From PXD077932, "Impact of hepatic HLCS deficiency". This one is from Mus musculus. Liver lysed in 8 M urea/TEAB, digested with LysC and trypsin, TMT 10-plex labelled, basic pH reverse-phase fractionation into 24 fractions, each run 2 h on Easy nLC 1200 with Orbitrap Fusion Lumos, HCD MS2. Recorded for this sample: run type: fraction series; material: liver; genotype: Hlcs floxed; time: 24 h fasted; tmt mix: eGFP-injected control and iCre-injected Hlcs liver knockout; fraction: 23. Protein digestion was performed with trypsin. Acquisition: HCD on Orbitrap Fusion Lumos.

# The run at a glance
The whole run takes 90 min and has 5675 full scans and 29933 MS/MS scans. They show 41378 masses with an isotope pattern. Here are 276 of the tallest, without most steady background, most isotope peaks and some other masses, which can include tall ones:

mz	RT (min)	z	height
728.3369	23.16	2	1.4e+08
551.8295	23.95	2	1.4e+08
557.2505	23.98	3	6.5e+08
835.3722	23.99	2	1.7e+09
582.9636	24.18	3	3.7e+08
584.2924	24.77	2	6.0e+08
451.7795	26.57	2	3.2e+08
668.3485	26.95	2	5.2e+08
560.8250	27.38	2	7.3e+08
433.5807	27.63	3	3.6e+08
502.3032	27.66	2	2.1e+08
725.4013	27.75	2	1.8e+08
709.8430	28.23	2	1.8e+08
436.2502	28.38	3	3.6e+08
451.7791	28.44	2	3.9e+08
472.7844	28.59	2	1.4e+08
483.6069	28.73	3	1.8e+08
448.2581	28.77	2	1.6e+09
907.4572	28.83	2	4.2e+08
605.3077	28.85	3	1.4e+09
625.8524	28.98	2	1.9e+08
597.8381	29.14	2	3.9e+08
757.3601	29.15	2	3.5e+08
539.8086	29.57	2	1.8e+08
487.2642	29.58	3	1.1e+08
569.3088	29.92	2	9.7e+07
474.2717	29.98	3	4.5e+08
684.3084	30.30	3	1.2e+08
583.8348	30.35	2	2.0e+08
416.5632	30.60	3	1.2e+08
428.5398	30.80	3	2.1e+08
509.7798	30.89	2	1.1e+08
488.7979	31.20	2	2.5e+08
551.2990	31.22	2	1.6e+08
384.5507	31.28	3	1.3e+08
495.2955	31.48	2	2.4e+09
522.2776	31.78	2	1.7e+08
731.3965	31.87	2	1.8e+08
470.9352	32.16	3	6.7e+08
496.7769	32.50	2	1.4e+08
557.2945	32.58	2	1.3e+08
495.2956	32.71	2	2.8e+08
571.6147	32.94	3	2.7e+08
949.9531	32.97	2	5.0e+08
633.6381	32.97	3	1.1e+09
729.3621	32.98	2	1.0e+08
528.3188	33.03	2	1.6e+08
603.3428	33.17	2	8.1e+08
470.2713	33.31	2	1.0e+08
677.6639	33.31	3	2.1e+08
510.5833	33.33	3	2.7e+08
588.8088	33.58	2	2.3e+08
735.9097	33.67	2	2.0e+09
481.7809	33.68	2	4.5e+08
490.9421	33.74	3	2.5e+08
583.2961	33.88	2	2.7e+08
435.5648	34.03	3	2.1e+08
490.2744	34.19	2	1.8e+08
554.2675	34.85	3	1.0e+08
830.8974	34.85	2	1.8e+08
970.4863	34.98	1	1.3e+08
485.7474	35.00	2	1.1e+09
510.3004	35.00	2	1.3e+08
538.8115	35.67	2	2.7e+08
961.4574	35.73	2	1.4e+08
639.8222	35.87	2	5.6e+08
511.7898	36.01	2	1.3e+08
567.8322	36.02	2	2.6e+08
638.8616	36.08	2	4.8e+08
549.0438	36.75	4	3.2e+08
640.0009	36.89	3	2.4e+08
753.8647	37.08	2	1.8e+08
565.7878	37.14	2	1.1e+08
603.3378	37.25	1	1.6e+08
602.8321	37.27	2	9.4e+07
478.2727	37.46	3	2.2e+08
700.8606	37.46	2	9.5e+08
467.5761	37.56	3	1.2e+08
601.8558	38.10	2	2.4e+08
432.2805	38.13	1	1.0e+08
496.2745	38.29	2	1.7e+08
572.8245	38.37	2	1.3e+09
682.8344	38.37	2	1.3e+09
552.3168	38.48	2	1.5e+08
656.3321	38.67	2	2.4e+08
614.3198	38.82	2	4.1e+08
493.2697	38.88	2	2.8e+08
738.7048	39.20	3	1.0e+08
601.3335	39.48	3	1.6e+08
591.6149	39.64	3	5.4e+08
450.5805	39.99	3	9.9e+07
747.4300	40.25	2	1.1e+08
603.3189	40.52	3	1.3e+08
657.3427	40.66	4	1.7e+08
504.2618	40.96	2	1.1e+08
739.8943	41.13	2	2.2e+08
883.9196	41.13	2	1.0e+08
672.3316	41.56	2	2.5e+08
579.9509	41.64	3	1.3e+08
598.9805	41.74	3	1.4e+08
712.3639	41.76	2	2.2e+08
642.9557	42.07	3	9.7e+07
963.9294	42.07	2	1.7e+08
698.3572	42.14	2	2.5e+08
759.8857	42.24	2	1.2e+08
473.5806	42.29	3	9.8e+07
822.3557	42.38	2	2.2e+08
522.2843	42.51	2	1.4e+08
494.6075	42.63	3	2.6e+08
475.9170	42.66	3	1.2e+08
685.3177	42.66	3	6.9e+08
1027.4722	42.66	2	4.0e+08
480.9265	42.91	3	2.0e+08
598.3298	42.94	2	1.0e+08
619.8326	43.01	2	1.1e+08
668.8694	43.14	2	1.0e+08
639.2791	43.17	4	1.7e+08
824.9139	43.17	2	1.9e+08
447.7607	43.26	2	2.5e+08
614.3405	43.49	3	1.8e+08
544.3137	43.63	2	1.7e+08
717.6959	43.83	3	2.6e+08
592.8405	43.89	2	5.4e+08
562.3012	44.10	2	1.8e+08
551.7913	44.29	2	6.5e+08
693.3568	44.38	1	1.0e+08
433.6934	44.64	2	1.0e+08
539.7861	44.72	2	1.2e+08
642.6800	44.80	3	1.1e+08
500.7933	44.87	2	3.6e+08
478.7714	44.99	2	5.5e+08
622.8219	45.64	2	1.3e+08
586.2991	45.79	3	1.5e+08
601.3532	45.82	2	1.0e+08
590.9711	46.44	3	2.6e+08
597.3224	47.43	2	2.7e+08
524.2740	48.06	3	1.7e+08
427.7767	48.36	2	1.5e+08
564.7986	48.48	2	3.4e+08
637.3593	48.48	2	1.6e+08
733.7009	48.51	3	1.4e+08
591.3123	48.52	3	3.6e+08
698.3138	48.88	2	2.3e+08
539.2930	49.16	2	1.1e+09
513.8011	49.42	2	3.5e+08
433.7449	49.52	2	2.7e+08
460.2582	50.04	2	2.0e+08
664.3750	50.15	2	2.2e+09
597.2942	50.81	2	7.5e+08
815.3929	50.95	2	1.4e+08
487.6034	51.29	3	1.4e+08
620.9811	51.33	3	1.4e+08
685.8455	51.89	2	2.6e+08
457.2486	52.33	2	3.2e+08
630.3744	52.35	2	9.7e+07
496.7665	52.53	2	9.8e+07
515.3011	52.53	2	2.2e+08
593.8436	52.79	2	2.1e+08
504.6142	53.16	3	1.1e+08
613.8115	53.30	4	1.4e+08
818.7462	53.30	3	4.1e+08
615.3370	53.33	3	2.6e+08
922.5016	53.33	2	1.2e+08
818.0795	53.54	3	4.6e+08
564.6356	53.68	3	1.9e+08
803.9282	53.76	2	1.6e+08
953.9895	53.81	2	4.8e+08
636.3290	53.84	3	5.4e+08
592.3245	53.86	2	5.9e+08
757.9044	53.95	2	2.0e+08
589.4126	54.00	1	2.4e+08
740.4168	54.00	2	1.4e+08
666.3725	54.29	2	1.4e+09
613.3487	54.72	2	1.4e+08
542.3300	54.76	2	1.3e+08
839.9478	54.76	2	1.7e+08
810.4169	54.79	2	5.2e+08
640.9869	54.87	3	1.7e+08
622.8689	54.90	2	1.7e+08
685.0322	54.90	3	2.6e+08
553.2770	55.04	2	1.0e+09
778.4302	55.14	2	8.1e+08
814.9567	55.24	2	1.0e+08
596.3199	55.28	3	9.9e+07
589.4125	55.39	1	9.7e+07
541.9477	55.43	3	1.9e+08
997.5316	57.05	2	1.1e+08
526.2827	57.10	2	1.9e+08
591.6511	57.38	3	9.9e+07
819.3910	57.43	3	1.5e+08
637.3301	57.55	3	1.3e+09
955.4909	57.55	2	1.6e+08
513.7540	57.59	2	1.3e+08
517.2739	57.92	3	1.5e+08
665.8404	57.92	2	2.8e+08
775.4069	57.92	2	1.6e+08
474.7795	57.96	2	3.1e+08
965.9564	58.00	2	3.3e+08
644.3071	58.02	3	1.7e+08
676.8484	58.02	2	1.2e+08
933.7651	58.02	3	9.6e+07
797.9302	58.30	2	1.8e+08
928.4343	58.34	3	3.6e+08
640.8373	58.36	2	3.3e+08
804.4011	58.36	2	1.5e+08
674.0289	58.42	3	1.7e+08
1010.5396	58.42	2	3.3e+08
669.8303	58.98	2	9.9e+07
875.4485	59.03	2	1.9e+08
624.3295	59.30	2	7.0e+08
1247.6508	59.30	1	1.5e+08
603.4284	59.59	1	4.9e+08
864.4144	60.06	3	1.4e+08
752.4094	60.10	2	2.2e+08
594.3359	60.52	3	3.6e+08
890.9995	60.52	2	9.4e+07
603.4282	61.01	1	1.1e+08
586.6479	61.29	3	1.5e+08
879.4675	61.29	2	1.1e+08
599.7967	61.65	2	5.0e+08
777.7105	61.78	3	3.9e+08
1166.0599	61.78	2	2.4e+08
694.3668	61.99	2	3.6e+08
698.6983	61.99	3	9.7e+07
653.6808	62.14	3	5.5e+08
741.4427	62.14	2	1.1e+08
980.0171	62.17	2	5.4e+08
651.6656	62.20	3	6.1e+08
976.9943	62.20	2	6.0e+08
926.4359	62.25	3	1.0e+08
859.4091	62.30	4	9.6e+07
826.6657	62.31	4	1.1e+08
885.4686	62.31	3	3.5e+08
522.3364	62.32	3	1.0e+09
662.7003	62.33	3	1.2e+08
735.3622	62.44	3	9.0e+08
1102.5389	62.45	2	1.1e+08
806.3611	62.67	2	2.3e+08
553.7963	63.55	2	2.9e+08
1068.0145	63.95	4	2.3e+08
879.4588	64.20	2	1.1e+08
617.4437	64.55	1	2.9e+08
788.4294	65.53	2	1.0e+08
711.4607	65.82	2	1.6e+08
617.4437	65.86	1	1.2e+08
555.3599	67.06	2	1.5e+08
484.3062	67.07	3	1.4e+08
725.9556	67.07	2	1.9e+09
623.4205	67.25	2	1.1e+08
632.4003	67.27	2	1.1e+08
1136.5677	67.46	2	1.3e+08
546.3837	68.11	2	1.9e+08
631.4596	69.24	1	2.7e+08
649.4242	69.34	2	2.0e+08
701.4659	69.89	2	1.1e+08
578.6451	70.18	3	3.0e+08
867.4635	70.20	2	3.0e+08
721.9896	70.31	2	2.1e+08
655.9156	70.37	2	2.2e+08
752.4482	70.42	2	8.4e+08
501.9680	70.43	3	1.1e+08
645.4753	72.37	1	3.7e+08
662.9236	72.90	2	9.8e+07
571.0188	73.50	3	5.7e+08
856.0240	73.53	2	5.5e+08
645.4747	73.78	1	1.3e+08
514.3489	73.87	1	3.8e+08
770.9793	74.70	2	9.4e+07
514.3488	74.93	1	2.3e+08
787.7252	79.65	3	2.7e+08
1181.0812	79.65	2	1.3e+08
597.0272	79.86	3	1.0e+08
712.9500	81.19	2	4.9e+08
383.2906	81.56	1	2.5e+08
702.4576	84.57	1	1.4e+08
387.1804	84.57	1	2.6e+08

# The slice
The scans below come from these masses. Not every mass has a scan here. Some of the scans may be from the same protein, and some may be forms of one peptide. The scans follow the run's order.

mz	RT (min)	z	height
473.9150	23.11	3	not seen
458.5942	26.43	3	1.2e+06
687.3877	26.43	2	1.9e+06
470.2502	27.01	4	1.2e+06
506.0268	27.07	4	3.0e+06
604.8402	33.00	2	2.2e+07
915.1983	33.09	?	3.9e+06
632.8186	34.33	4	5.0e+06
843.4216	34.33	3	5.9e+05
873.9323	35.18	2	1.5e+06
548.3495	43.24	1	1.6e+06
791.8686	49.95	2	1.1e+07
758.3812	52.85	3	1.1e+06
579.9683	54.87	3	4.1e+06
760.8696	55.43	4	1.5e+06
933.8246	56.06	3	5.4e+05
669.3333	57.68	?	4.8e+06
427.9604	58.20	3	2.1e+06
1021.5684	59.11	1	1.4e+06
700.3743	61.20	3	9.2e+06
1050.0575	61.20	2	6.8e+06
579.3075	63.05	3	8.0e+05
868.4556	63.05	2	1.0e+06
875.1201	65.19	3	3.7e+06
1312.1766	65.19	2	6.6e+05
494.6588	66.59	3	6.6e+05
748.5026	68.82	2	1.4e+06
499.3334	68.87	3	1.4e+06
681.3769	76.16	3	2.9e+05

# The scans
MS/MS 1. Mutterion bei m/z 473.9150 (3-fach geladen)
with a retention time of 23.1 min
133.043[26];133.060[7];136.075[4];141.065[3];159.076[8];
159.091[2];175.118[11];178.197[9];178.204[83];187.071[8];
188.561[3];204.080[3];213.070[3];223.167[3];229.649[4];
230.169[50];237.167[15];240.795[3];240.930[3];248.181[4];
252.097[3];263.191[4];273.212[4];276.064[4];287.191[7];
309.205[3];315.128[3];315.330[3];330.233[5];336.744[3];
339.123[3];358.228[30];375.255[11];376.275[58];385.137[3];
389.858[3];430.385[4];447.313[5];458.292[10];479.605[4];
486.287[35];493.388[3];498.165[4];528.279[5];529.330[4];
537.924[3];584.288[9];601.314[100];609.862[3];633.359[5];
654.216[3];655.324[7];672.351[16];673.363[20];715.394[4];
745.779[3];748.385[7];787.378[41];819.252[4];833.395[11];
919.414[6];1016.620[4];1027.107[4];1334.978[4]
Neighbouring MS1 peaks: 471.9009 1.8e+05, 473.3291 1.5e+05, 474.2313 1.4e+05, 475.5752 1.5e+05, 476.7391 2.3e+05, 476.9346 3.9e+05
Sequence: [TMT6plex]-GAQN[Deamidated]ADC[Carbamidomethyl]PK[TMT6plex] [99%]
Source protein: Isoaspartyl peptidase/L-asparaginase (Asrgl1, Q8C0M9)
Assignments: 133.043: immonium C(cam), 159.076: internal-N[Deamidated]A-CO, 187.071: internal-N[Deamidated]A, 230.169: tag ion, 237.167: y2++, 276.064: internal-DC[Carbamidomethyl], 287.191: b1+, 315.128: internal-AQN[Deamidated], 330.233: a2+, 358.228: b2+, 376.275: y1+, 458.292: a3+, 486.287: b3+, 584.288: b4-NH3+, 601.314: b4+, 633.359: y3+, 655.324: b5-NH3+, 672.351: b5+, 748.385: y4+, 787.378: b6+

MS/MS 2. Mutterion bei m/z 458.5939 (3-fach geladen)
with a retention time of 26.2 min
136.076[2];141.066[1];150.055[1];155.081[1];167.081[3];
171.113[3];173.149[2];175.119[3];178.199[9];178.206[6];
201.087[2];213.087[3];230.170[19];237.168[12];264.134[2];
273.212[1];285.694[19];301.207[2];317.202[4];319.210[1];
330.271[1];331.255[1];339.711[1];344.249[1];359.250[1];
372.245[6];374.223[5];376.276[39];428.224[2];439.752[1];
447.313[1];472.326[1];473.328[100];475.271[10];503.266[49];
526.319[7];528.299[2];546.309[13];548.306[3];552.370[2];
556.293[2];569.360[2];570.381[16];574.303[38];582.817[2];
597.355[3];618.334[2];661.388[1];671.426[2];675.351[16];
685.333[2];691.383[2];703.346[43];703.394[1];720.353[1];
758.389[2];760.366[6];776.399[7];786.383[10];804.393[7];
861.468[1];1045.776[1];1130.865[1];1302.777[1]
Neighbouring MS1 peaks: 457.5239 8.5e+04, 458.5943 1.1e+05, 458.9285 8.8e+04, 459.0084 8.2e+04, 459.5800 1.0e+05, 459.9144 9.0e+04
Sequence: [TMT6plex]-SGEAETPPK[TMT6plex] [99%]
Source protein: BAG family molecular chaperone regulator 3 (Bag3, Q9JLV1)
Assignments: 201.087: internal-EA, 230.170: tag ion, 237.168: y2++, 285.694: y3++, 317.202: b1+, 359.250: y1-NH3+, 374.223: b2+, 376.276: y1+, 473.328: y2+, 475.271: a3+, 503.266: b3+, 546.309: a4+, 552.370: y3-H2O+, 556.293: b4-H2O+, 570.381: y3+, 574.303: b4+, 671.426: y4+, 675.351: a5+, 685.333: b5-H2O+, 703.346: b5+, 776.399: a6+, 786.383: b6-H2O+, 804.393: b6+

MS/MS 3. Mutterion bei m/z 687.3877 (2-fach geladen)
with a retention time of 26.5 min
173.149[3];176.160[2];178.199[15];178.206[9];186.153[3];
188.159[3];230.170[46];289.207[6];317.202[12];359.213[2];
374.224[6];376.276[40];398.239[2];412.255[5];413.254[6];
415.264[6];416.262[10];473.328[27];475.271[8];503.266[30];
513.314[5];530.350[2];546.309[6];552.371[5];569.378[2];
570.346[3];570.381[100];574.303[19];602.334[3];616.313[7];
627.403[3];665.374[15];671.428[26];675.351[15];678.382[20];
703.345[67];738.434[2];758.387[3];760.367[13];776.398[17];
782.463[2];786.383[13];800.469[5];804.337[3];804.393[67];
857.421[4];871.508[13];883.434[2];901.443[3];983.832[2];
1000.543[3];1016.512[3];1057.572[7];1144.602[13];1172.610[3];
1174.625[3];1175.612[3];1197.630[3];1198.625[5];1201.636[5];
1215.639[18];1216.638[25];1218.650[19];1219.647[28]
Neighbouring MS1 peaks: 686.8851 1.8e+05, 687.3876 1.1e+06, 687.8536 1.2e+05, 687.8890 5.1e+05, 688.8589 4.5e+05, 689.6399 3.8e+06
The same neutral mass as scan 2, at another charge and at about the same time. The peaks in common include scan 2's b3+, b4+, b5+, b6+, y1+, y2+, y3+ and y4+.
Sequence: [TMT6plex]-SGEAETPPK[TMT6plex] [99%]
Source protein: BAG family molecular chaperone regulator 3 (Bag3, Q9JLV1)
Assignments: 230.170: tag ion, 289.207: a1+, 317.202: b1+, 374.224: b2+, 376.276: y1+, 473.328: y2+, 475.271: a3+, 503.266: b3+, 546.309: a4+, 552.371: y3-H2O+, 570.381: y3+, 574.303: b4+, 671.428: y4+, 675.351: a5+, 678.382: parent-H2O++, 703.345: b5+, 776.398: a6+, 782.463: y5-H2O+, 786.383: b6-H2O+, 800.469: y5+, 804.393: b6+, 871.508: y6+, 883.434: b7-H2O+, 901.443: b7+, 1000.543: y7+, 1057.572: y8+

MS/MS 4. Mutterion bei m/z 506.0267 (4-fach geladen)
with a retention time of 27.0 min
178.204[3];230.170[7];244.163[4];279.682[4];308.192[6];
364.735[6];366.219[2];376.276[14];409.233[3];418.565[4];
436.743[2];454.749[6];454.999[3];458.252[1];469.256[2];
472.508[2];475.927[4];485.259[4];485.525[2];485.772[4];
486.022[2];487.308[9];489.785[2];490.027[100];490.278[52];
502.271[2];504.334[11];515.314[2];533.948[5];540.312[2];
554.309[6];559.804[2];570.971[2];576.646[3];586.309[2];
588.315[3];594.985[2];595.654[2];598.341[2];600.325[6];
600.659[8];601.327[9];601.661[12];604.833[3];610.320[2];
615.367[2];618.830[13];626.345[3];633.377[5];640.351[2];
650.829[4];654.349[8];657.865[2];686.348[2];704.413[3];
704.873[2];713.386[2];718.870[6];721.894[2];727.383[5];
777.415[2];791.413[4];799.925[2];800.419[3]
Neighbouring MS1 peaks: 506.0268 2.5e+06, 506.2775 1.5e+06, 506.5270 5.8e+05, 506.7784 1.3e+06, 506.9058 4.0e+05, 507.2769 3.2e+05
Sequence: [TMT6plex]-REQLM[Oxidation]REEAEQK[TMT6plex] [99%]
Source protein: Caprin-1 (Caprin1, Q60865)
Assignments: 230.170: tag ion, 376.276: y1+, 487.308: y2-NH3+, 490.027: parent-CH4SO++++, 490.278: parent-CH4SO++++ M+1, 504.334: y2+, 515.314: b2+, 559.804: y7++, 586.309: b7-NH3++, 615.367: y3-H2O+, 626.345: b3-NH3+, 633.377: y3+, 650.829: b8-NH3++, 686.348: b9-NH3++, 704.413: y4+

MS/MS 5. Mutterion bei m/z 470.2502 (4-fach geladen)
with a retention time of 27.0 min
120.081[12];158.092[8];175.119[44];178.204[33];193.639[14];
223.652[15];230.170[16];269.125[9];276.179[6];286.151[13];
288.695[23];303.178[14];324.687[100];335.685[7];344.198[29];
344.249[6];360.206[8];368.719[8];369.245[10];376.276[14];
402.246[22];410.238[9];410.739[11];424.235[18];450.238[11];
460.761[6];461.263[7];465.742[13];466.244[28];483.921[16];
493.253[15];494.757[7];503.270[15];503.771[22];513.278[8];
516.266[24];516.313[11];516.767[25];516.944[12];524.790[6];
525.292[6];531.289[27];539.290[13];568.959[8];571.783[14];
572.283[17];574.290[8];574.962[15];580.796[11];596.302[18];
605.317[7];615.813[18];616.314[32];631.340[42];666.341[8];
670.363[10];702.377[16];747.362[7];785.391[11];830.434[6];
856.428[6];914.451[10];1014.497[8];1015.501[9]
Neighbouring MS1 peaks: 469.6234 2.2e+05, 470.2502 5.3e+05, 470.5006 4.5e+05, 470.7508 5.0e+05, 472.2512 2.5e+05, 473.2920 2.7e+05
Sequence: [TMT6plex]-RFDAQTGADREVQR [99%]
Source protein: 26S proteasome regulatory subunit 6B (Psmc4, P54775)
Assignments: 120.081: immonium F, 158.092: y1-NH3+, 175.119: y1+, 193.639: b1++, 230.170: tag ion, 286.151: y2-NH3+, 303.178: y2+, 324.687: b3++, 335.685: y5-NH3++, 344.198: y5++, 360.206: b4++, 402.246: y3+, 424.235: b5++, 465.742: y8++, 466.244: b6-NH3++, 494.757: b7-NH3++, 503.270: b7++, 513.278: y4-H2O+, 516.266: y9++, 516.313: b2-NH3+, 516.767: y9++ M+1, 531.289: y4+, 571.783: y10-NH3++, 572.283: y10-NH3++ M+1, 596.302: b9++, 615.813: y11++, 631.340: b3-NH3+, 670.363: y5-NH3+, 702.377: b4-NH3+, 785.391: y6-NH3+, 830.434: b5-NH3+, 856.428: y7-NH3+, 1014.497: y9-NH3+, 1015.501: y9-NH3+ M+1

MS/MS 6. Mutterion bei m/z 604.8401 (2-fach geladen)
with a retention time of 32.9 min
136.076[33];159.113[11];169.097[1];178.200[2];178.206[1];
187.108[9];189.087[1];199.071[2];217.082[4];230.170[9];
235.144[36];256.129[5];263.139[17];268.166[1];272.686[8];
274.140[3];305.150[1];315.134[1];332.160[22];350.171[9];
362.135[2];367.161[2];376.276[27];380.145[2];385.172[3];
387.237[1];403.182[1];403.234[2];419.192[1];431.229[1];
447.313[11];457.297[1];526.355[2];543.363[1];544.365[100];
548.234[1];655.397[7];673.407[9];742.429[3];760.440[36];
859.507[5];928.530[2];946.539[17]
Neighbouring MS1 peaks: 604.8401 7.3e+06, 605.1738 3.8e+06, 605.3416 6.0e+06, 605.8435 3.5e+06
Sequence: YVSVSEPAK[TMT6plex] [99%]
Source protein: Phospholipase A-2-activating protein (Plaa, P27612)
Assignments: 136.076: immonium Y, 159.113: internal-VS-CO, 169.097: internal-PA, 187.108: internal-VS, 189.087: internal-SE-CO, 199.071: internal-SE-H2O, 217.082: internal-SE, 230.170: tag ion, 235.144: a2+, 256.129: internal-SVS-H2O, 263.139: b2+, 274.140: internal-SVS, 332.160: b3-H2O+, 350.171: b3+, 376.276: y1+, 385.172: internal-SEPA, 403.182: internal-SVSE, 431.229: b4-H2O+, 447.313: y2+, 526.355: y3-H2O+, 544.365: y3+, 655.397: y4-H2O+, 673.407: y4+, 742.429: y5-H2O+, 760.440: y5+, 859.507: y6+, 928.530: y7-H2O+, 946.539: y7+

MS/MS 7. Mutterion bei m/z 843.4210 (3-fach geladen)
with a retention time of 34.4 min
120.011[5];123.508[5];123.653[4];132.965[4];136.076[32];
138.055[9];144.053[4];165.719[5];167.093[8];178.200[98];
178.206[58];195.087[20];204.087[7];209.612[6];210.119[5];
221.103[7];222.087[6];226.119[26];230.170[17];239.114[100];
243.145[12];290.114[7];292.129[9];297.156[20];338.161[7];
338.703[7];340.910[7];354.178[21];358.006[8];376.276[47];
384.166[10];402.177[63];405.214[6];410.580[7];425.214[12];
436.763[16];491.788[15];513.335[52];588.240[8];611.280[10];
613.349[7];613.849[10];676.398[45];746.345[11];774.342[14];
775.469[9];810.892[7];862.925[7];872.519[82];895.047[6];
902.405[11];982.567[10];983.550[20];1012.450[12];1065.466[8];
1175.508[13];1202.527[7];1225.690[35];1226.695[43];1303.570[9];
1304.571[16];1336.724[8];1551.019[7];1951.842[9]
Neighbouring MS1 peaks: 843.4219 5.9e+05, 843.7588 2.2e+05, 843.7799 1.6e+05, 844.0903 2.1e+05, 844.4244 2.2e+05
Sequence: THYPAQQGEYQPQQPVYHK[TMT6plex] [99%]
Source protein: BAG family molecular chaperone regulator 3 (Bag3, Q9JLV1)
Assignments: 136.076: immonium Y, 221.103: b2-H2O+, 226.119: internal-QP, 230.170: tag ion, 239.114: b2+, 292.129: internal-YQ, 297.156: internal-PAQ, 338.703: y3++, 354.178: internal-QPQ, 376.276: y1+, 384.166: b3-H2O+, 402.177: b3+, 425.214: internal-PAQQ, 436.763: y5++, 513.335: y2+, 611.280: internal-PAQQGE, 613.349: y8++, 613.849: y8++ M+1, 676.398: y3+, 775.469: y4+, 872.519: y5+, 983.550: y6-NH3+, 1012.450: b9+, 1175.508: b10+, 1225.690: y8+, 1226.695: y8+ M+1, 1303.570: b11+, 1336.724: y9-NH3+

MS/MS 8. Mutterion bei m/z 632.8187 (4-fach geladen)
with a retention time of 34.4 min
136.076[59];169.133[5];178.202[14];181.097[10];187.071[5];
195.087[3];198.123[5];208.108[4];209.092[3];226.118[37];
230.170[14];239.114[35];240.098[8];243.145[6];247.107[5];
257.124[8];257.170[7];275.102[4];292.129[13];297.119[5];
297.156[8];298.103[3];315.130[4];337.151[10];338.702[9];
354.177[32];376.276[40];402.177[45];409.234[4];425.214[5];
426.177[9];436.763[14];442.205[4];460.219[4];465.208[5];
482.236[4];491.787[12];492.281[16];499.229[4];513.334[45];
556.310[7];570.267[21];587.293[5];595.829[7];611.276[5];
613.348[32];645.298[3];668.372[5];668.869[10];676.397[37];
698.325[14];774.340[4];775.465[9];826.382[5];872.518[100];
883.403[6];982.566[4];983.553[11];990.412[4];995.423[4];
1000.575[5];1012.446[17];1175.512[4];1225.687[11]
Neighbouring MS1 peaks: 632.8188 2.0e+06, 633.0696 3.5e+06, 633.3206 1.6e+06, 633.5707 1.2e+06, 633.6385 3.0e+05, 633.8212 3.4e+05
The same neutral mass as scan 7, in a different charge state and at about the same time. The peaks in common include that scan's y2+, y3+, y3++, y4+, y5+, y5++, y8+ and y8++.
Sequence: THYPAQQGEYQPQQPVYHK[TMT6plex] [99%]
Source protein: BAG family molecular chaperone regulator 3 (Bag3, Q9JLV1)
Assignments: 136.076: immonium Y, 187.071: internal-GE, 198.123: internal-QP-CO, 226.118: internal-QP, 230.170: tag ion, 239.114: b2+, 257.124: internal-QQ, 257.170: y2++, 292.129: internal-YQ, 297.119: internal-QGE-H2O, 297.156: internal-PAQ, 315.130: internal-QGE, 338.702: y3++, 354.177: internal-QPQ, 376.276: y1+, 402.177: b3+, 409.234: y8+++, 425.214: internal-PAQQ, 436.763: y5++, 442.205: b8++, 460.219: internal-YPAQ, 482.236: internal-QPQQ, 492.281: y6-NH3++, 499.229: b4+, 513.334: y2+, 556.310: y7-NH3++, 570.267: b5+, 611.276: internal-PAQQGE, 613.348: y8++, 668.869: y9-NH3++, 676.397: y3+, 698.325: b6+, 775.465: y4+, 826.382: b7+, 872.518: y5+, 883.403: b8+, 983.553: y6-NH3+, 995.423: b9-NH3+, 1000.575: y6+, 1012.446: b9+, 1175.512: b10+, 1225.687: y8+

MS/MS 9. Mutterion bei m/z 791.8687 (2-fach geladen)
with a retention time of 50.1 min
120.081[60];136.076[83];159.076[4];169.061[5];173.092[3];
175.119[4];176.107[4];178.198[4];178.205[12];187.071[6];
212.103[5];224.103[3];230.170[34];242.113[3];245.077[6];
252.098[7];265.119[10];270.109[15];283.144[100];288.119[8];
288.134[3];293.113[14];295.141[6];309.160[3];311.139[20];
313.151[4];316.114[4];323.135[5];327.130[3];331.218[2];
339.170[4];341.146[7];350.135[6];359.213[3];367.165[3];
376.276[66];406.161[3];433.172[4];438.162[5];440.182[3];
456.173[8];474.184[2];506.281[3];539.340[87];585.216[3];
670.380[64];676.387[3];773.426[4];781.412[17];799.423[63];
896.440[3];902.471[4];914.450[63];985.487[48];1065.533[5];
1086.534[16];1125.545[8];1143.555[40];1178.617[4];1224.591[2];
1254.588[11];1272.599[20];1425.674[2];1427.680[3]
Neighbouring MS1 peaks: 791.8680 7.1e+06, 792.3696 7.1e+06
Sequence: FYEGTADEMYK[TMT6plex] [99%]
Source protein: Hydroxyacylglutathione hydrolase, mitochondrial (Hagh, Q99KB8)
Assignments: 120.081: immonium F, 136.076: immonium Y, 159.076: internal-GT, 169.061: internal-EG-H2O, 173.092: internal-TA, 187.071: internal-EG, 230.170: tag ion, 245.077: internal-DE, 265.119: internal-YE-CO, 270.109: internal-EGT-H2O, 283.144: a2+, 288.119: internal-EGT, 293.113: internal-YE, 311.139: b2+, 316.114: internal-ADE, 350.135: internal-YEG, 376.276: y1+, 440.182: b3+, 539.340: y2+, 670.380: y3+, 781.412: y4-H2O+, 799.423: y4+, 896.440: y5-H2O+, 914.450: y5+, 985.487: y6+, 1086.534: y7+, 1125.545: y8-H2O+, 1143.555: y8+, 1254.588: y9-H2O+, 1272.599: y9+

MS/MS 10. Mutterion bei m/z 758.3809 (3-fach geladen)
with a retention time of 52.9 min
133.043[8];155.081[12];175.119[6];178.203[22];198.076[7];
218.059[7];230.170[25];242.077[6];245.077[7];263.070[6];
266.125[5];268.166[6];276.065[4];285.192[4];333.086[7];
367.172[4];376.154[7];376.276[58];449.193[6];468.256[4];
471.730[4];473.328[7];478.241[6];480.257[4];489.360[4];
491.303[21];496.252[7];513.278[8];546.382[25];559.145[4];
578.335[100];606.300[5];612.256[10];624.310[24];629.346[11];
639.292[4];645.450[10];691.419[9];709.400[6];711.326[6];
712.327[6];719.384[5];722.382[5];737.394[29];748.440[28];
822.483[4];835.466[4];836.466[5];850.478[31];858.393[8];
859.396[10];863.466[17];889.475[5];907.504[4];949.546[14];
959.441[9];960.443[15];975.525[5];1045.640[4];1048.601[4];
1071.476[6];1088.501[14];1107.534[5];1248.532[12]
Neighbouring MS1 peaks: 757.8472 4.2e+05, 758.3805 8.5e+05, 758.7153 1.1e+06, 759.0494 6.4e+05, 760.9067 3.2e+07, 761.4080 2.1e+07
Sequence: GSITHQILVGC[Carbamidomethyl]DEDGISDK[TMT6plex] [99%]
Source protein: Interferon-induced protein 44 (Ifi44, Q8BV66)
Assignments: 133.043: immonium C(cam), 218.059: internal-GC[Carbamidomethyl], 230.170: tag ion, 245.077: internal-DE, 266.125: internal-HQ, 276.065: internal-C[Carbamidomethyl]D, 333.086: internal-GC[Carbamidomethyl]D, 367.172: internal-THQ, 376.276: y1+, 468.256: a5+, 478.241: b5-H2O+, 480.257: internal-ITHQ, 491.303: y2+, 496.252: b5+, 578.335: y3+, 606.300: b6-H2O+, 624.310: b6+, 691.419: y4+, 709.400: a7+, 712.327: y11++, 719.384: b7-H2O+, 737.394: b7+, 748.440: y5+, 822.483: a8+, 850.478: b8+, 863.466: y6+, 949.546: b9+, 1107.534: y8+

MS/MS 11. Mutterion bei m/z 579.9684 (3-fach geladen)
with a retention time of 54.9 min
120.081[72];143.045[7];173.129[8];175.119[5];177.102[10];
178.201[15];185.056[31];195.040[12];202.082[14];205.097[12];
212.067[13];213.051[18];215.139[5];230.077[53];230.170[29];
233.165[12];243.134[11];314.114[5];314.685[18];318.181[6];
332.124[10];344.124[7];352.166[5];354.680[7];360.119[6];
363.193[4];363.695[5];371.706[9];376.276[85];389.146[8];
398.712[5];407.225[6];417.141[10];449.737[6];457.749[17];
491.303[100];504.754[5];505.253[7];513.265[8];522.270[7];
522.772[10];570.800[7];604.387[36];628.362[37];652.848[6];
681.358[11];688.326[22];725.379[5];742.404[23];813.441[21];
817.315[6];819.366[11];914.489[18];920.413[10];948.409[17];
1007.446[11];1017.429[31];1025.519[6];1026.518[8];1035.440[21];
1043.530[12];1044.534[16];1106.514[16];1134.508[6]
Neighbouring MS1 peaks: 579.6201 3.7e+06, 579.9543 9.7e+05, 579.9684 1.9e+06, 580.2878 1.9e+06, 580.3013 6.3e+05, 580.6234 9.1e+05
Sequence: SLSREDMESVLDK[TMT6plex] [99%]
Source protein: Signal recognition particle receptor subunit alpha (Srpra, Q9DBG7)
Assignments: 173.129: a2+, 230.170: tag ion, 376.276: y1+, 491.303: y2+, 513.265: y11+++, 604.387: y3+, 688.326: b6+, 819.366: b7+, 920.413: a8+, 948.409: b8+, 1007.446: a9+, 1017.429: b9-H2O+, 1035.440: b9+, 1106.514: a10+, 1134.508: b10+

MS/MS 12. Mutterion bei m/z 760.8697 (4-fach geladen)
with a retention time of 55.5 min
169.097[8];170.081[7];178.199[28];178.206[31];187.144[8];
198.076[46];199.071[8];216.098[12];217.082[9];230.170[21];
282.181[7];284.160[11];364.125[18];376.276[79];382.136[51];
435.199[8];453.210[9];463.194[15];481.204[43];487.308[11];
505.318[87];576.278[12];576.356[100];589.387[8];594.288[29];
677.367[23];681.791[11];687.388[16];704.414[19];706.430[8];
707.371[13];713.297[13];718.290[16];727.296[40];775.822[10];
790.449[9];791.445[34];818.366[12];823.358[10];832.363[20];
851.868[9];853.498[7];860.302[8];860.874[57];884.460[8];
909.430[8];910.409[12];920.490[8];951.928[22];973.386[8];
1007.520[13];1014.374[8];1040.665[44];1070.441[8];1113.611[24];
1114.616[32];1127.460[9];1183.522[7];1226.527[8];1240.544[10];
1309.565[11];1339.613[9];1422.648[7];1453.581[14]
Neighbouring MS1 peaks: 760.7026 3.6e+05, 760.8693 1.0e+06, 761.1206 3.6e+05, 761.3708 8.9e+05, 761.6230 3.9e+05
Sequence: EDHVIISDSHC[Carbamidomethyl]C[Carbamidomethyl]PLGVTLSESQAEK[TMT6plex] [99%]
Source protein: Alsin (Als2, Q920R0)
Assignments: 216.098: internal-SQ, 217.082: a2+, 230.170: tag ion, 364.125: b3-H2O+, 376.276: y1+, 382.136: b3+, 453.210: a4+, 463.194: b4-H2O+, 481.204: b4+, 487.308: y2-H2O+, 505.318: y2+, 576.278: b5-H2O+, 576.356: y3+, 594.288: b5+, 687.388: y4-NH3+, 704.414: y4+, 707.371: b6+, 718.290: b12-H2O++, 727.296: b12++, 775.822: b13++, 791.445: y5+, 823.358: b14-H2O++, 832.363: b14++, 851.868: b15-H2O++, 860.874: b15++, 909.430: b8+, 910.409: b16++, 920.490: y6+, 951.928: b17-H2O++, 1007.520: y7+, 1453.581: b12+

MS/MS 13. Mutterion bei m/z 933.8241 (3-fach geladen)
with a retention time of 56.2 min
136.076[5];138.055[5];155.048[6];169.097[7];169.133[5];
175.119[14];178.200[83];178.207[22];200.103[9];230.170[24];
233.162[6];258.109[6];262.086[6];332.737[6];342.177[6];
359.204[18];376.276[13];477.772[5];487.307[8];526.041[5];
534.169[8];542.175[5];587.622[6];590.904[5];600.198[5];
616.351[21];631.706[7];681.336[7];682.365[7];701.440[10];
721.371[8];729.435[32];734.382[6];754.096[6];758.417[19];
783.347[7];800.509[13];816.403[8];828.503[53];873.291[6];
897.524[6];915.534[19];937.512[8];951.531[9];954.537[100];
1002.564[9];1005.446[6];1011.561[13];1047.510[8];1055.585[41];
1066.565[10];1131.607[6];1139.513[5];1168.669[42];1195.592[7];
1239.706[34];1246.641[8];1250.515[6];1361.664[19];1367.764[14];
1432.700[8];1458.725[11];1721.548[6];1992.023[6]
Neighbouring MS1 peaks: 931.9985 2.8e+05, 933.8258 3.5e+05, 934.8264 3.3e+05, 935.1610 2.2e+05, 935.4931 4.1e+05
Sequence: K[TMT6plex]EELVSSEDDAQALTPVTQGLPSR [98%]
Source protein: E3 ubiquitin-protein ligase BRE1B (Rnf40, Q3U319)
Assignments: 175.119: y1+, 200.103: internal-AQ, 230.170: tag ion, 342.177: y3-NH3+, 359.204: y3+, 477.772: y9++, 487.307: b2+, 616.351: b3+, 681.336: b10++, 701.440: a4+, 729.435: b4+, 758.417: y7+, 800.509: a5+, 816.403: b13++, 828.503: b5+, 897.524: b6-H2O+, 915.534: b6+, 937.512: y9-NH3+, 954.537: y9+, 1002.564: b7+, 1055.585: y10+, 1131.607: b8+, 1168.669: y11+, 1239.706: y12+, 1246.641: b9+, 1361.664: b10+, 1367.764: y13+, 1432.700: b11+

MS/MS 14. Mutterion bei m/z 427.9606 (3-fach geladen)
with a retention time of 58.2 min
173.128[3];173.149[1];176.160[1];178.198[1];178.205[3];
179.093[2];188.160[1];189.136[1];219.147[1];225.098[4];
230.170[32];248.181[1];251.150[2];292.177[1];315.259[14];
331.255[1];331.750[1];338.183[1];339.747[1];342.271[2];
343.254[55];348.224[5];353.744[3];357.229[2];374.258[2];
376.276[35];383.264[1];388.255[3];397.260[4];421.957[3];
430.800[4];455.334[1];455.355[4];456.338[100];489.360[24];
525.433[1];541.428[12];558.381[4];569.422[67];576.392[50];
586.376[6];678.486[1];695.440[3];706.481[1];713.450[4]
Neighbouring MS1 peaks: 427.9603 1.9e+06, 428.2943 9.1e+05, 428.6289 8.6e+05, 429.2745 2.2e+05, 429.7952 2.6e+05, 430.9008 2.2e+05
Sequence: [TMT6plex]-LLLHSLK[TMT6plex] [75%]
Assignments: 225.098: internal-HS, 230.170: tag ion, 251.150: internal-LH, 315.259: a1+, 338.183: internal-LHS, 343.254: b1+, 348.224: y4-H2O++, 353.744: b4++, 357.229: y4++, 376.276: y1+, 388.255: b5-H2O++, 397.260: b5++, 421.957: parent-H2O+++, 456.338: b2+, 489.360: y2+, 541.428: a3+, 558.381: y3-H2O+, 569.422: b3+, 576.392: y3+, 678.486: a4+, 695.440: y4-H2O+, 706.481: b4+, 713.450: y4+

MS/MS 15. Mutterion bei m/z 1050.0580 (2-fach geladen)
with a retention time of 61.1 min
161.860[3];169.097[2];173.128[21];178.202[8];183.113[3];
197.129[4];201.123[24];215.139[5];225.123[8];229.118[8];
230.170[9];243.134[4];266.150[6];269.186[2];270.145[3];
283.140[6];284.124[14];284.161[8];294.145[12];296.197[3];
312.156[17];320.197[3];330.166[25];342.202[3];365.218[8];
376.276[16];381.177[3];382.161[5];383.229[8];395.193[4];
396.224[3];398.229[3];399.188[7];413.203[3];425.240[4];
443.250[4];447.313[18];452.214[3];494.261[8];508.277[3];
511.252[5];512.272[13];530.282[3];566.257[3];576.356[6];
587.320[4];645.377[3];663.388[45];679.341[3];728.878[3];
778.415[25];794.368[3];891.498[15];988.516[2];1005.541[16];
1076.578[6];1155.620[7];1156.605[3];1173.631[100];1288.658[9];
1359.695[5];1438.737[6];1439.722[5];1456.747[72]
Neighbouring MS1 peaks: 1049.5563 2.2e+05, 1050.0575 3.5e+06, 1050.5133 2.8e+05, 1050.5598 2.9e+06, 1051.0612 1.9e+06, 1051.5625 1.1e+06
Sequence: TVELSIPADPANLDSEAK[TMT6plex] [99%]
Source protein: Acetyl-CoA carboxylase 1 (Acaca, Q5SWU9)
Assignments: 169.097: internal-PA, 173.128: a2+, 183.113: b2-H2O+, 201.123: b2+, 215.139: internal-EL-CO, 225.123: internal-EL-H2O, 229.118: internal-VE, 230.170: tag ion, 243.134: internal-EL, 283.140: internal-PAN, 284.124: internal-PAD, 312.156: b3-H2O+, 330.166: b3+, 342.202: internal-VEL, 376.276: y1+, 381.177: internal-PADP, 396.224: internal-PANL, 425.240: b4-H2O+, 443.250: b4+, 447.313: y2+, 452.214: internal-PADPA, 511.252: internal-PANLD, 512.272: b5-H2O+, 530.282: b5+, 566.257: internal-PADPAN, 576.356: y3+, 587.320: y9++, 645.377: y4-H2O+, 663.388: y4+, 728.878: y12++, 778.415: y5+, 891.498: y6+, 988.516: y7-NH3+, 1005.541: y7+, 1076.578: y8+, 1155.620: y9-H2O+, 1156.605: y9-NH3+, 1173.631: y9+, 1288.658: y10+, 1359.695: y11+, 1438.737: y12-H2O+, 1439.722: y12-NH3+, 1456.747: y12+

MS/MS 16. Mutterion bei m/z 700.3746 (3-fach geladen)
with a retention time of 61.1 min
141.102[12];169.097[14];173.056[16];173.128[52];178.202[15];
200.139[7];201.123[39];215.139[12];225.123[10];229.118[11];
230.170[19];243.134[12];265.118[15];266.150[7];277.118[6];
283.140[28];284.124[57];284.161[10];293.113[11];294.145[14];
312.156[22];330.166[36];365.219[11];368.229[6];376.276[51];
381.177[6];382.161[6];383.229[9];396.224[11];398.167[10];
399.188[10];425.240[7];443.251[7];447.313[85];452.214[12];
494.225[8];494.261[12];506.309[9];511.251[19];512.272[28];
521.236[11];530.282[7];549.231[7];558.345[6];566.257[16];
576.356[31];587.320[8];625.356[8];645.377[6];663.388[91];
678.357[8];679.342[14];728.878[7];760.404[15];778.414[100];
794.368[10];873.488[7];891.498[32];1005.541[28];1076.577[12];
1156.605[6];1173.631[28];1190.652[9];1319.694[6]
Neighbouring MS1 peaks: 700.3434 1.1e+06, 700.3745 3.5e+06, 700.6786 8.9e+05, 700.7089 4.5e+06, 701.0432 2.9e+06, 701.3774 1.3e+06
The same neutral mass as scan 15, in a different charge state and at about the same time. The peaks in common include that scan's y4+, y5+, y6+, y7+, y8+, y9+, y9++ and y12++.
Sequence: TVELSIPADPANLDSEAK[TMT6plex] [99%]
Source protein: Acetyl-CoA carboxylase 1 (Acaca, Q5SWU9)
Assignments: 141.102: internal-PA-CO, 169.097: internal-PA, 173.128: a2+, 201.123: b2+, 215.139: internal-EL-CO, 225.123: internal-EL-H2O, 229.118: internal-VE, 230.170: tag ion, 243.134: internal-EL, 283.140: internal-PAN, 284.124: internal-PAD, 312.156: b3-H2O+, 330.166: b3+, 376.276: y1+, 381.177: internal-PADP, 396.224: internal-PANL, 398.167: internal-DPAN, 425.240: b4-H2O+, 443.251: b4+, 447.313: y2+, 452.214: internal-PADPA, 511.251: internal-PANLD, 512.272: b5-H2O+, 530.282: b5+, 558.345: y3-H2O+, 566.257: internal-PADPAN, 576.356: y3+, 587.320: y9++, 625.356: b6-H2O+, 645.377: y4-H2O+, 663.388: y4+, 728.878: y12++, 760.404: y5-H2O+, 778.414: y5+, 873.488: y6-H2O+, 891.498: y6+, 1005.541: y7+, 1076.577: y8+, 1156.605: y9-NH3+, 1173.631: y9+

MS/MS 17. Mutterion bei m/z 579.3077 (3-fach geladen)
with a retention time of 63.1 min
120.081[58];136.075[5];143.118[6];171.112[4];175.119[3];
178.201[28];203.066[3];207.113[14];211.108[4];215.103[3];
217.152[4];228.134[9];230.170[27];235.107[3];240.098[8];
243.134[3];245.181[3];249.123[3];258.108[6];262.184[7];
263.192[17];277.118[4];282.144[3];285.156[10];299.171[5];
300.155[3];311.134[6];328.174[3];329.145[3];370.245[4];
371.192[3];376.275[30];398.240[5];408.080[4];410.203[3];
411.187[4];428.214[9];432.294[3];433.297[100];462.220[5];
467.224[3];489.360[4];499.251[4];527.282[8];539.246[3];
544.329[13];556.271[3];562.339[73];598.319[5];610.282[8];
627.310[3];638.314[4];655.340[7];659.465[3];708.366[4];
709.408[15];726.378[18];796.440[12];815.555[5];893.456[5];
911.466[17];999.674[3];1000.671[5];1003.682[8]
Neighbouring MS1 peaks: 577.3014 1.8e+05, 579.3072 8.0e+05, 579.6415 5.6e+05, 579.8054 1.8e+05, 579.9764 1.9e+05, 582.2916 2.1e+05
Sequence: VQGLEQAVDSFEGK[TMT6plex] [99%]
Source protein: BAG family molecular chaperone regulator 3 (Bag3, Q9JLV1)
Assignments: 120.081: immonium F, 143.118: internal-GL-CO, 171.112: internal-GL, 203.066: internal-DS, 207.113: internal-SF-CO, 211.108: b2-NH3+, 215.103: internal-VD, 217.152: y2++, 228.134: b2+, 230.170: tag ion, 235.107: internal-SF, 240.098: internal-EQ-H2O, 243.134: internal-LE, 249.123: internal-FE-CO, 258.108: internal-EQ, 277.118: internal-FE, 282.144: internal-GLE-H2O, 285.156: b3+, 299.171: internal-QGL, 300.155: internal-GLE, 311.134: internal-EQA-H2O, 329.145: internal-EQA, 370.245: a4+, 371.192: internal-LEQ, 376.275: y1+, 398.240: b4+, 428.214: internal-QGLE, 433.297: y2+, 527.282: b5+, 544.329: y3-H2O+, 562.339: y3+, 638.314: b6-NH3+, 655.340: b6+, 708.366: b7-H2O+, 709.408: y4+, 726.378: b7+, 796.440: y5+, 893.456: y6-H2O+, 911.466: y6+

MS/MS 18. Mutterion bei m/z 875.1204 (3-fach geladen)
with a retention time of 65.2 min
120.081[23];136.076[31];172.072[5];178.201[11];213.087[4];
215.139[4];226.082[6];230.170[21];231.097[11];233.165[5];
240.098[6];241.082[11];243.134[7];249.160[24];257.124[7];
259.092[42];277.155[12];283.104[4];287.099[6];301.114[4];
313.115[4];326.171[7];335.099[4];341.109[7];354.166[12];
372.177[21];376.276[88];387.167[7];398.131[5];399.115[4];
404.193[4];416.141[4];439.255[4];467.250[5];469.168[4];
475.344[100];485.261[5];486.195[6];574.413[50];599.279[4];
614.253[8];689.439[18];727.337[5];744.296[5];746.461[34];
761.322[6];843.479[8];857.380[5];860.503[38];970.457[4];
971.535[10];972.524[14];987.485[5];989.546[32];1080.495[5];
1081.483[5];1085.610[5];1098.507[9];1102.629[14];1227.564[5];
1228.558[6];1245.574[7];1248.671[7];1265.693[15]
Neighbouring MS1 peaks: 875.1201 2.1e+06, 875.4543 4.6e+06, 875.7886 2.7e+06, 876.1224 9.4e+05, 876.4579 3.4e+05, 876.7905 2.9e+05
Sequence: EEIIGNGEQQFIYIENGDVVK[TMT6plex] [99%]
Source protein: Endoribonuclease LACTB2 (Lactb2, Q99KR3)
Assignments: 120.081: immonium F, 136.076: immonium Y, 172.072: internal-GN, 215.139: internal-EI-CO, 230.170: tag ion, 231.097: a2+, 241.082: b2-H2O+, 243.134: internal-EI, 249.160: internal-IY-CO, 257.124: internal-QQ, 259.092: b2+, 277.155: internal-IY, 283.104: internal-NGE-H2O, 287.099: internal-NGD, 301.114: internal-NGE, 354.166: b3-H2O+, 372.177: b3+, 376.276: y1+, 404.193: internal-QQF, 416.141: internal-ENGD, 467.250: b4-H2O+, 475.344: y2+, 485.261: b4+, 574.413: y3+, 689.439: y4+, 746.461: y5+, 843.479: y6-NH3+, 860.503: y6+, 970.457: b9+, 971.535: y7-H2O+, 972.524: y7-NH3+, 989.546: y7+, 1080.495: b10-H2O+, 1081.483: b10-NH3+, 1085.610: y8-NH3+, 1098.507: b10+, 1102.629: y8+, 1227.564: b11-H2O+, 1228.558: b11-NH3+, 1245.574: b11+, 1248.671: y9-NH3+, 1265.693: y9+

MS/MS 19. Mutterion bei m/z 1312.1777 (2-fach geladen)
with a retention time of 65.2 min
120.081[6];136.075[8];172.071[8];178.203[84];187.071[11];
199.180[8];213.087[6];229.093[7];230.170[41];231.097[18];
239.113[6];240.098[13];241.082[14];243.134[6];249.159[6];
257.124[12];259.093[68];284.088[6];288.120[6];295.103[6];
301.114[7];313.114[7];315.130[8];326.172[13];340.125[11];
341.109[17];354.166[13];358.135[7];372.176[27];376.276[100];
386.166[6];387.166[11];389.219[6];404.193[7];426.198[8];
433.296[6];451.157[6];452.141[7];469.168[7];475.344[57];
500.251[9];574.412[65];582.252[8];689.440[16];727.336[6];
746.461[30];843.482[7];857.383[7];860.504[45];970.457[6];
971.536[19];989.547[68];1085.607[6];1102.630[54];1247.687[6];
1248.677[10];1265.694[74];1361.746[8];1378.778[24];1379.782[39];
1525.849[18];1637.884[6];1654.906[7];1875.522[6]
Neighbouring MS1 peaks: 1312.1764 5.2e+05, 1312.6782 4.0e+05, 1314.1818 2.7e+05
Same neutral mass as scan 18, at another charge and at about the same time. Recurring here: that scan's y2+, y3+, y4+, y5+, y6+, y7+, y8+ and y9+.
Sequence: EEIIGNGEQQFIYIENGDVVK[TMT6plex] [99%]
Source protein: Endoribonuclease LACTB2 (Lactb2, Q99KR3)
Assignments: 120.081: immonium F, 136.075: immonium Y, 172.071: internal-GN, 187.071: internal-GE, 229.093: internal-GNG, 230.170: tag ion, 231.097: a2+, 241.082: b2-H2O+, 243.134: internal-EI, 257.124: internal-QQ, 259.093: b2+, 301.114: internal-NGE, 315.130: internal-GEQ, 354.166: b3-H2O+, 358.135: internal-GNGE, 372.176: b3+, 376.276: y1+, 386.166: internal-EQQ, 389.219: internal-QFI, 404.193: internal-QQF, 475.344: y2+, 574.412: y3+, 689.440: y4+, 746.461: y5+, 843.482: y6-NH3+, 860.504: y6+, 970.457: b9+, 971.536: y7-H2O+, 989.547: y7+, 1085.607: y8-NH3+, 1102.630: y8+, 1247.687: y9-H2O+, 1248.677: y9-NH3+, 1265.694: y9+, 1361.746: y10-NH3+, 1378.778: y10+, 1379.782: y10+ M+1, 1525.849: y11+

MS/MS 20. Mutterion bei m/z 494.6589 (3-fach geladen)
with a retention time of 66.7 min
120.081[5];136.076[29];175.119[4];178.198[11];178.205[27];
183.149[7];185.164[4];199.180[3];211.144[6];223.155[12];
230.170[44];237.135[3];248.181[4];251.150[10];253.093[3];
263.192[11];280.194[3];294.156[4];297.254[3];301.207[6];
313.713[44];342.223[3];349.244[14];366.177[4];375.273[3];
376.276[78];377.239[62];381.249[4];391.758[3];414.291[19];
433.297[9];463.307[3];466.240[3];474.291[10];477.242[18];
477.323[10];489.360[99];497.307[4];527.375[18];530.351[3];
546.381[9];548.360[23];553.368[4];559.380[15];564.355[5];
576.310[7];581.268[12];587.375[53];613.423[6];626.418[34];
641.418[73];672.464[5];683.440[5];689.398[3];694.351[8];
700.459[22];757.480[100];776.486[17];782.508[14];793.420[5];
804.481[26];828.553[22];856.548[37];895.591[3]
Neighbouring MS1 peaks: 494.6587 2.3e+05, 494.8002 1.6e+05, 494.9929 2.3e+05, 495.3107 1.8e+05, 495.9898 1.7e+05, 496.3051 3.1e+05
Sequence: [TMT6plex]-FPILGVHLK[TMT6plex] [99%]
Source protein: RAS guanyl-releasing protein 2 (Rasgrp2, Q9QUG9)
Assignments: 120.081: immonium F, 183.149: internal-PI-CO, 211.144: internal-PI, 223.155: internal-HL-CO, 230.170: tag ion, 237.135: internal-VH, 251.150: internal-HL, 294.156: internal-GVH, 313.713: y3++, 349.244: a1+, 376.276: y1+, 377.239: b1+, 381.249: internal-PILG, 391.758: y5++, 474.291: b2+, 489.360: y2+, 497.307: b7++, 553.368: y8++, 559.380: a3+, 587.375: b3+, 626.418: y3+, 672.464: a4+, 700.459: b4+, 757.480: b5+, 782.508: y5+, 828.553: a6+, 856.548: b6+, 895.591: y6+

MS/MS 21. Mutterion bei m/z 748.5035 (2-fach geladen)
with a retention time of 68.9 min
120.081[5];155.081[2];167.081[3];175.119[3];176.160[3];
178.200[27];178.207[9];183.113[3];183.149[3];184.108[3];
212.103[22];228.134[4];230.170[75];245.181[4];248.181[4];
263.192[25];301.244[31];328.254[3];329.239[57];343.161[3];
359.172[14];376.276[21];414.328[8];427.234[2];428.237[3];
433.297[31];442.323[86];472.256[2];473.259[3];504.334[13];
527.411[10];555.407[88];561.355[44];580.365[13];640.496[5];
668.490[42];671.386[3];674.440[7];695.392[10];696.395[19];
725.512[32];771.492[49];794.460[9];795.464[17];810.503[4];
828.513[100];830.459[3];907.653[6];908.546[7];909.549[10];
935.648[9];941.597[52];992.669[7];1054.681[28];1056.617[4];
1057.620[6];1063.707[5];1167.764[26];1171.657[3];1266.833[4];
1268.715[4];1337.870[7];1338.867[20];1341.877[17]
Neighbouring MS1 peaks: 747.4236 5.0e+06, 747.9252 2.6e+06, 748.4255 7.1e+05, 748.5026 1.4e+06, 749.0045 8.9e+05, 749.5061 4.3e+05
Sequence: [TMT6plex]-VLLLGPIGAGK[TMT6plex] [99%]
Source protein: Interferon-induced protein 44 (Ifi44, Q8BV66)
Assignments: 155.081: internal-GP, 230.170: tag ion, 301.244: a1+, 329.239: b1+, 376.276: y1+, 414.328: a2+, 433.297: y2+, 442.323: b2+, 504.334: y3+, 527.411: a3+, 555.407: b3+, 561.355: y4+, 640.496: a4+, 668.490: b4+, 674.440: y5+, 725.512: b5+, 771.492: y6+, 828.513: y7+, 907.653: a7+, 935.648: b7+, 941.597: y8+, 992.669: b8+, 1054.681: y9+, 1063.707: b9+, 1167.764: y10+

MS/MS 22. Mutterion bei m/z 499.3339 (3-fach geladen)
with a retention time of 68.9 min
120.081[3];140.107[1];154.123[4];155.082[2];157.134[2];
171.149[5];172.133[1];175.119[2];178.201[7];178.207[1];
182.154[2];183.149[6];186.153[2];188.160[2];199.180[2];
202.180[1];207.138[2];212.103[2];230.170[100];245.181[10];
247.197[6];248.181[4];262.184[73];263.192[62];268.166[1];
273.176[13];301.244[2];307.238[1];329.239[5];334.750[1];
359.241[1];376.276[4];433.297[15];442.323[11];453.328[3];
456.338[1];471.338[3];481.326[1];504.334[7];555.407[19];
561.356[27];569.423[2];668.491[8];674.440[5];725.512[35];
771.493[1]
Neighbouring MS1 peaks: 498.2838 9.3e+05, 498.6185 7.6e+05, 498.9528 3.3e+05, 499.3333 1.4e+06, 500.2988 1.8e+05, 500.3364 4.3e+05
Same neutral mass as scan 21, at another charge and at about the same time. Shared peaks include scan 21's b4+, b5+, y1+, y2+, y3+, y4+, y5+ and y6+.
Sequence: [TMT6plex]-VLLLGPIGAGK[TMT6plex] [90%]
Source protein: Interferon-induced protein 44 (Ifi44, Q8BV66)
Assignments: 230.170: tag ion, 268.166: internal-LGP, 301.244: a1+, 329.239: b1+, 376.276: y1+, 433.297: y2+, 442.323: b2+, 504.334: y3+, 555.407: b3+, 561.356: y4+, 668.491: b4+, 674.440: y5+, 725.512: b5+, 771.493: y6+

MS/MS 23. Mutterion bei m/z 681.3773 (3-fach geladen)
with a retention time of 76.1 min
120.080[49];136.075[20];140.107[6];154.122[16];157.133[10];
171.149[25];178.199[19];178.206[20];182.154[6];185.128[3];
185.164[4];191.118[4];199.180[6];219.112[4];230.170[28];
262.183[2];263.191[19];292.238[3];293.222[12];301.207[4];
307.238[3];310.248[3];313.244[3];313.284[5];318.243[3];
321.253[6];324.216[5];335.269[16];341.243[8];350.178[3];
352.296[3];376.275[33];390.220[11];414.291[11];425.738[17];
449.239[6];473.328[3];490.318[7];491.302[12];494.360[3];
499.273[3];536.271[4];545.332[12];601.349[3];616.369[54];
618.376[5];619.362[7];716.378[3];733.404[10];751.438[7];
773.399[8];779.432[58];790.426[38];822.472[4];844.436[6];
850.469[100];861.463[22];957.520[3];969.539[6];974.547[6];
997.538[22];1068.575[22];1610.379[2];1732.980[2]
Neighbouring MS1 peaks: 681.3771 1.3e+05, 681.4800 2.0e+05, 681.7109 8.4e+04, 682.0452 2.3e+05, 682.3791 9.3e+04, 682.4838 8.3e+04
Sequence: [TMT6plex]-ALMAYAFALAGNQDK[TMT6plex] [99%]
Source protein: Murinoglobulin-2 (Mug2, P28666)
Assignments: 120.080: immonium F, 136.075: immonium Y, 157.133: internal-AL-CO, 185.128: internal-AL, 191.118: internal-AF-CO, 219.112: internal-AF, 230.170: tag ion, 301.207: b1+, 376.275: y1+, 414.291: b2+, 491.302: y2+, 545.332: b3+, 601.349: y3-H2O+, 616.369: b4+, 619.362: y3+, 716.378: y4-NH3+, 733.404: y4+, 751.438: a5+, 773.399: y5-NH3+, 779.432: b5+, 790.426: y5+, 822.472: a6+, 844.436: y6-NH3+, 850.469: b6+, 861.463: y6+, 957.520: y7-NH3+, 969.539: a7+, 974.547: y7+, 997.538: b7+, 1068.575: b8+

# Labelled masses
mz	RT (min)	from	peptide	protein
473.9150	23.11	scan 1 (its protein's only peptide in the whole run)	[TMT6plex]-GAQN[Deamidated]ADC[Carbamidomethyl]PK[TMT6plex]	Asrgl1 (rests on one peptide)
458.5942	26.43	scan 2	[TMT6plex]-SGEAETPPK[TMT6plex]	Bag3
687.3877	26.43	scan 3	[TMT6plex]-SGEAETPPK[TMT6plex]	Bag3
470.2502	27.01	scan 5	[TMT6plex]-RFDAQTGADREVQR	Psmc4
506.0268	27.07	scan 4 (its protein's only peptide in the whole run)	[TMT6plex]-REQLM[Oxidation]REEAEQK[TMT6plex]	Caprin1 (rests on one peptide)
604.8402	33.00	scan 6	YVSVSEPAK[TMT6plex]	Plaa
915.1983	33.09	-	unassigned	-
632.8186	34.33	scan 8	THYPAQQGEYQPQQPVYHK[TMT6plex]	Bag3
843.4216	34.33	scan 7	THYPAQQGEYQPQQPVYHK[TMT6plex]	Bag3
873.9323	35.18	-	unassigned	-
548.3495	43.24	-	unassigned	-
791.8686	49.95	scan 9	FYEGTADEMYK[TMT6plex]	Hagh
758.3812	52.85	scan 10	GSITHQILVGC[Carbamidomethyl]DEDGISDK[TMT6plex]	Ifi44
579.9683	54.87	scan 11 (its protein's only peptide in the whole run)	SLSREDMESVLDK[TMT6plex]	Srpra (rests on one peptide)
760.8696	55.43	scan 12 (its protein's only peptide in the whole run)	EDHVIISDSHC[Carbamidomethyl]C[Carbamidomethyl]PLGVTLSESQAEK[TMT6plex]	Als2 (rests on one peptide)
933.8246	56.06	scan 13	K[TMT6plex]EELVSSEDDAQALTPVTQGLPSR	Rnf40
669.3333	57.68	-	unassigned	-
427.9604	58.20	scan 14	[TMT6plex]-LLLHSLK[TMT6plex] (uncertain)	-
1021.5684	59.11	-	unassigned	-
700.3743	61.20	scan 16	TVELSIPADPANLDSEAK[TMT6plex]	Acaca
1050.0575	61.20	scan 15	TVELSIPADPANLDSEAK[TMT6plex]	Acaca
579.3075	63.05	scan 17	VQGLEQAVDSFEGK[TMT6plex]	Bag3
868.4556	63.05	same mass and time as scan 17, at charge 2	VQGLEQAVDSFEGK[TMT6plex]	Bag3
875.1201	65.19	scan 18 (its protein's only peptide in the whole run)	EEIIGNGEQQFIYIENGDVVK[TMT6plex]	Lactb2 (rests on one peptide)
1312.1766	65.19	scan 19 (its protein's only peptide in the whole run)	EEIIGNGEQQFIYIENGDVVK[TMT6plex]	Lactb2 (rests on one peptide)
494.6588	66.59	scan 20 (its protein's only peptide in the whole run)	[TMT6plex]-FPILGVHLK[TMT6plex]	Rasgrp2 (rests on one peptide)
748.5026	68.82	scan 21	[TMT6plex]-VLLLGPIGAGK[TMT6plex]	Ifi44
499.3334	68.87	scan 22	[TMT6plex]-VLLLGPIGAGK[TMT6plex]	Ifi44
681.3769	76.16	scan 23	[TMT6plex]-ALMAYAFALAGNQDK[TMT6plex]	Mug2

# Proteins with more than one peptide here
- Scans 2, 3, 7, 8 and 17: 3 peptides of BAG family molecular chaperone regulator 3 (Bag3, Q9JLV1). These scans cover residues 237-255, 415-423 and 437-450 of its 577 residues.
- Scans 10, 21 and 22: 2 peptides of Interferon-induced protein 44 (Ifi44, Q8BV66). These scans cover residues 184-194 and 207-225 of its 422 residues.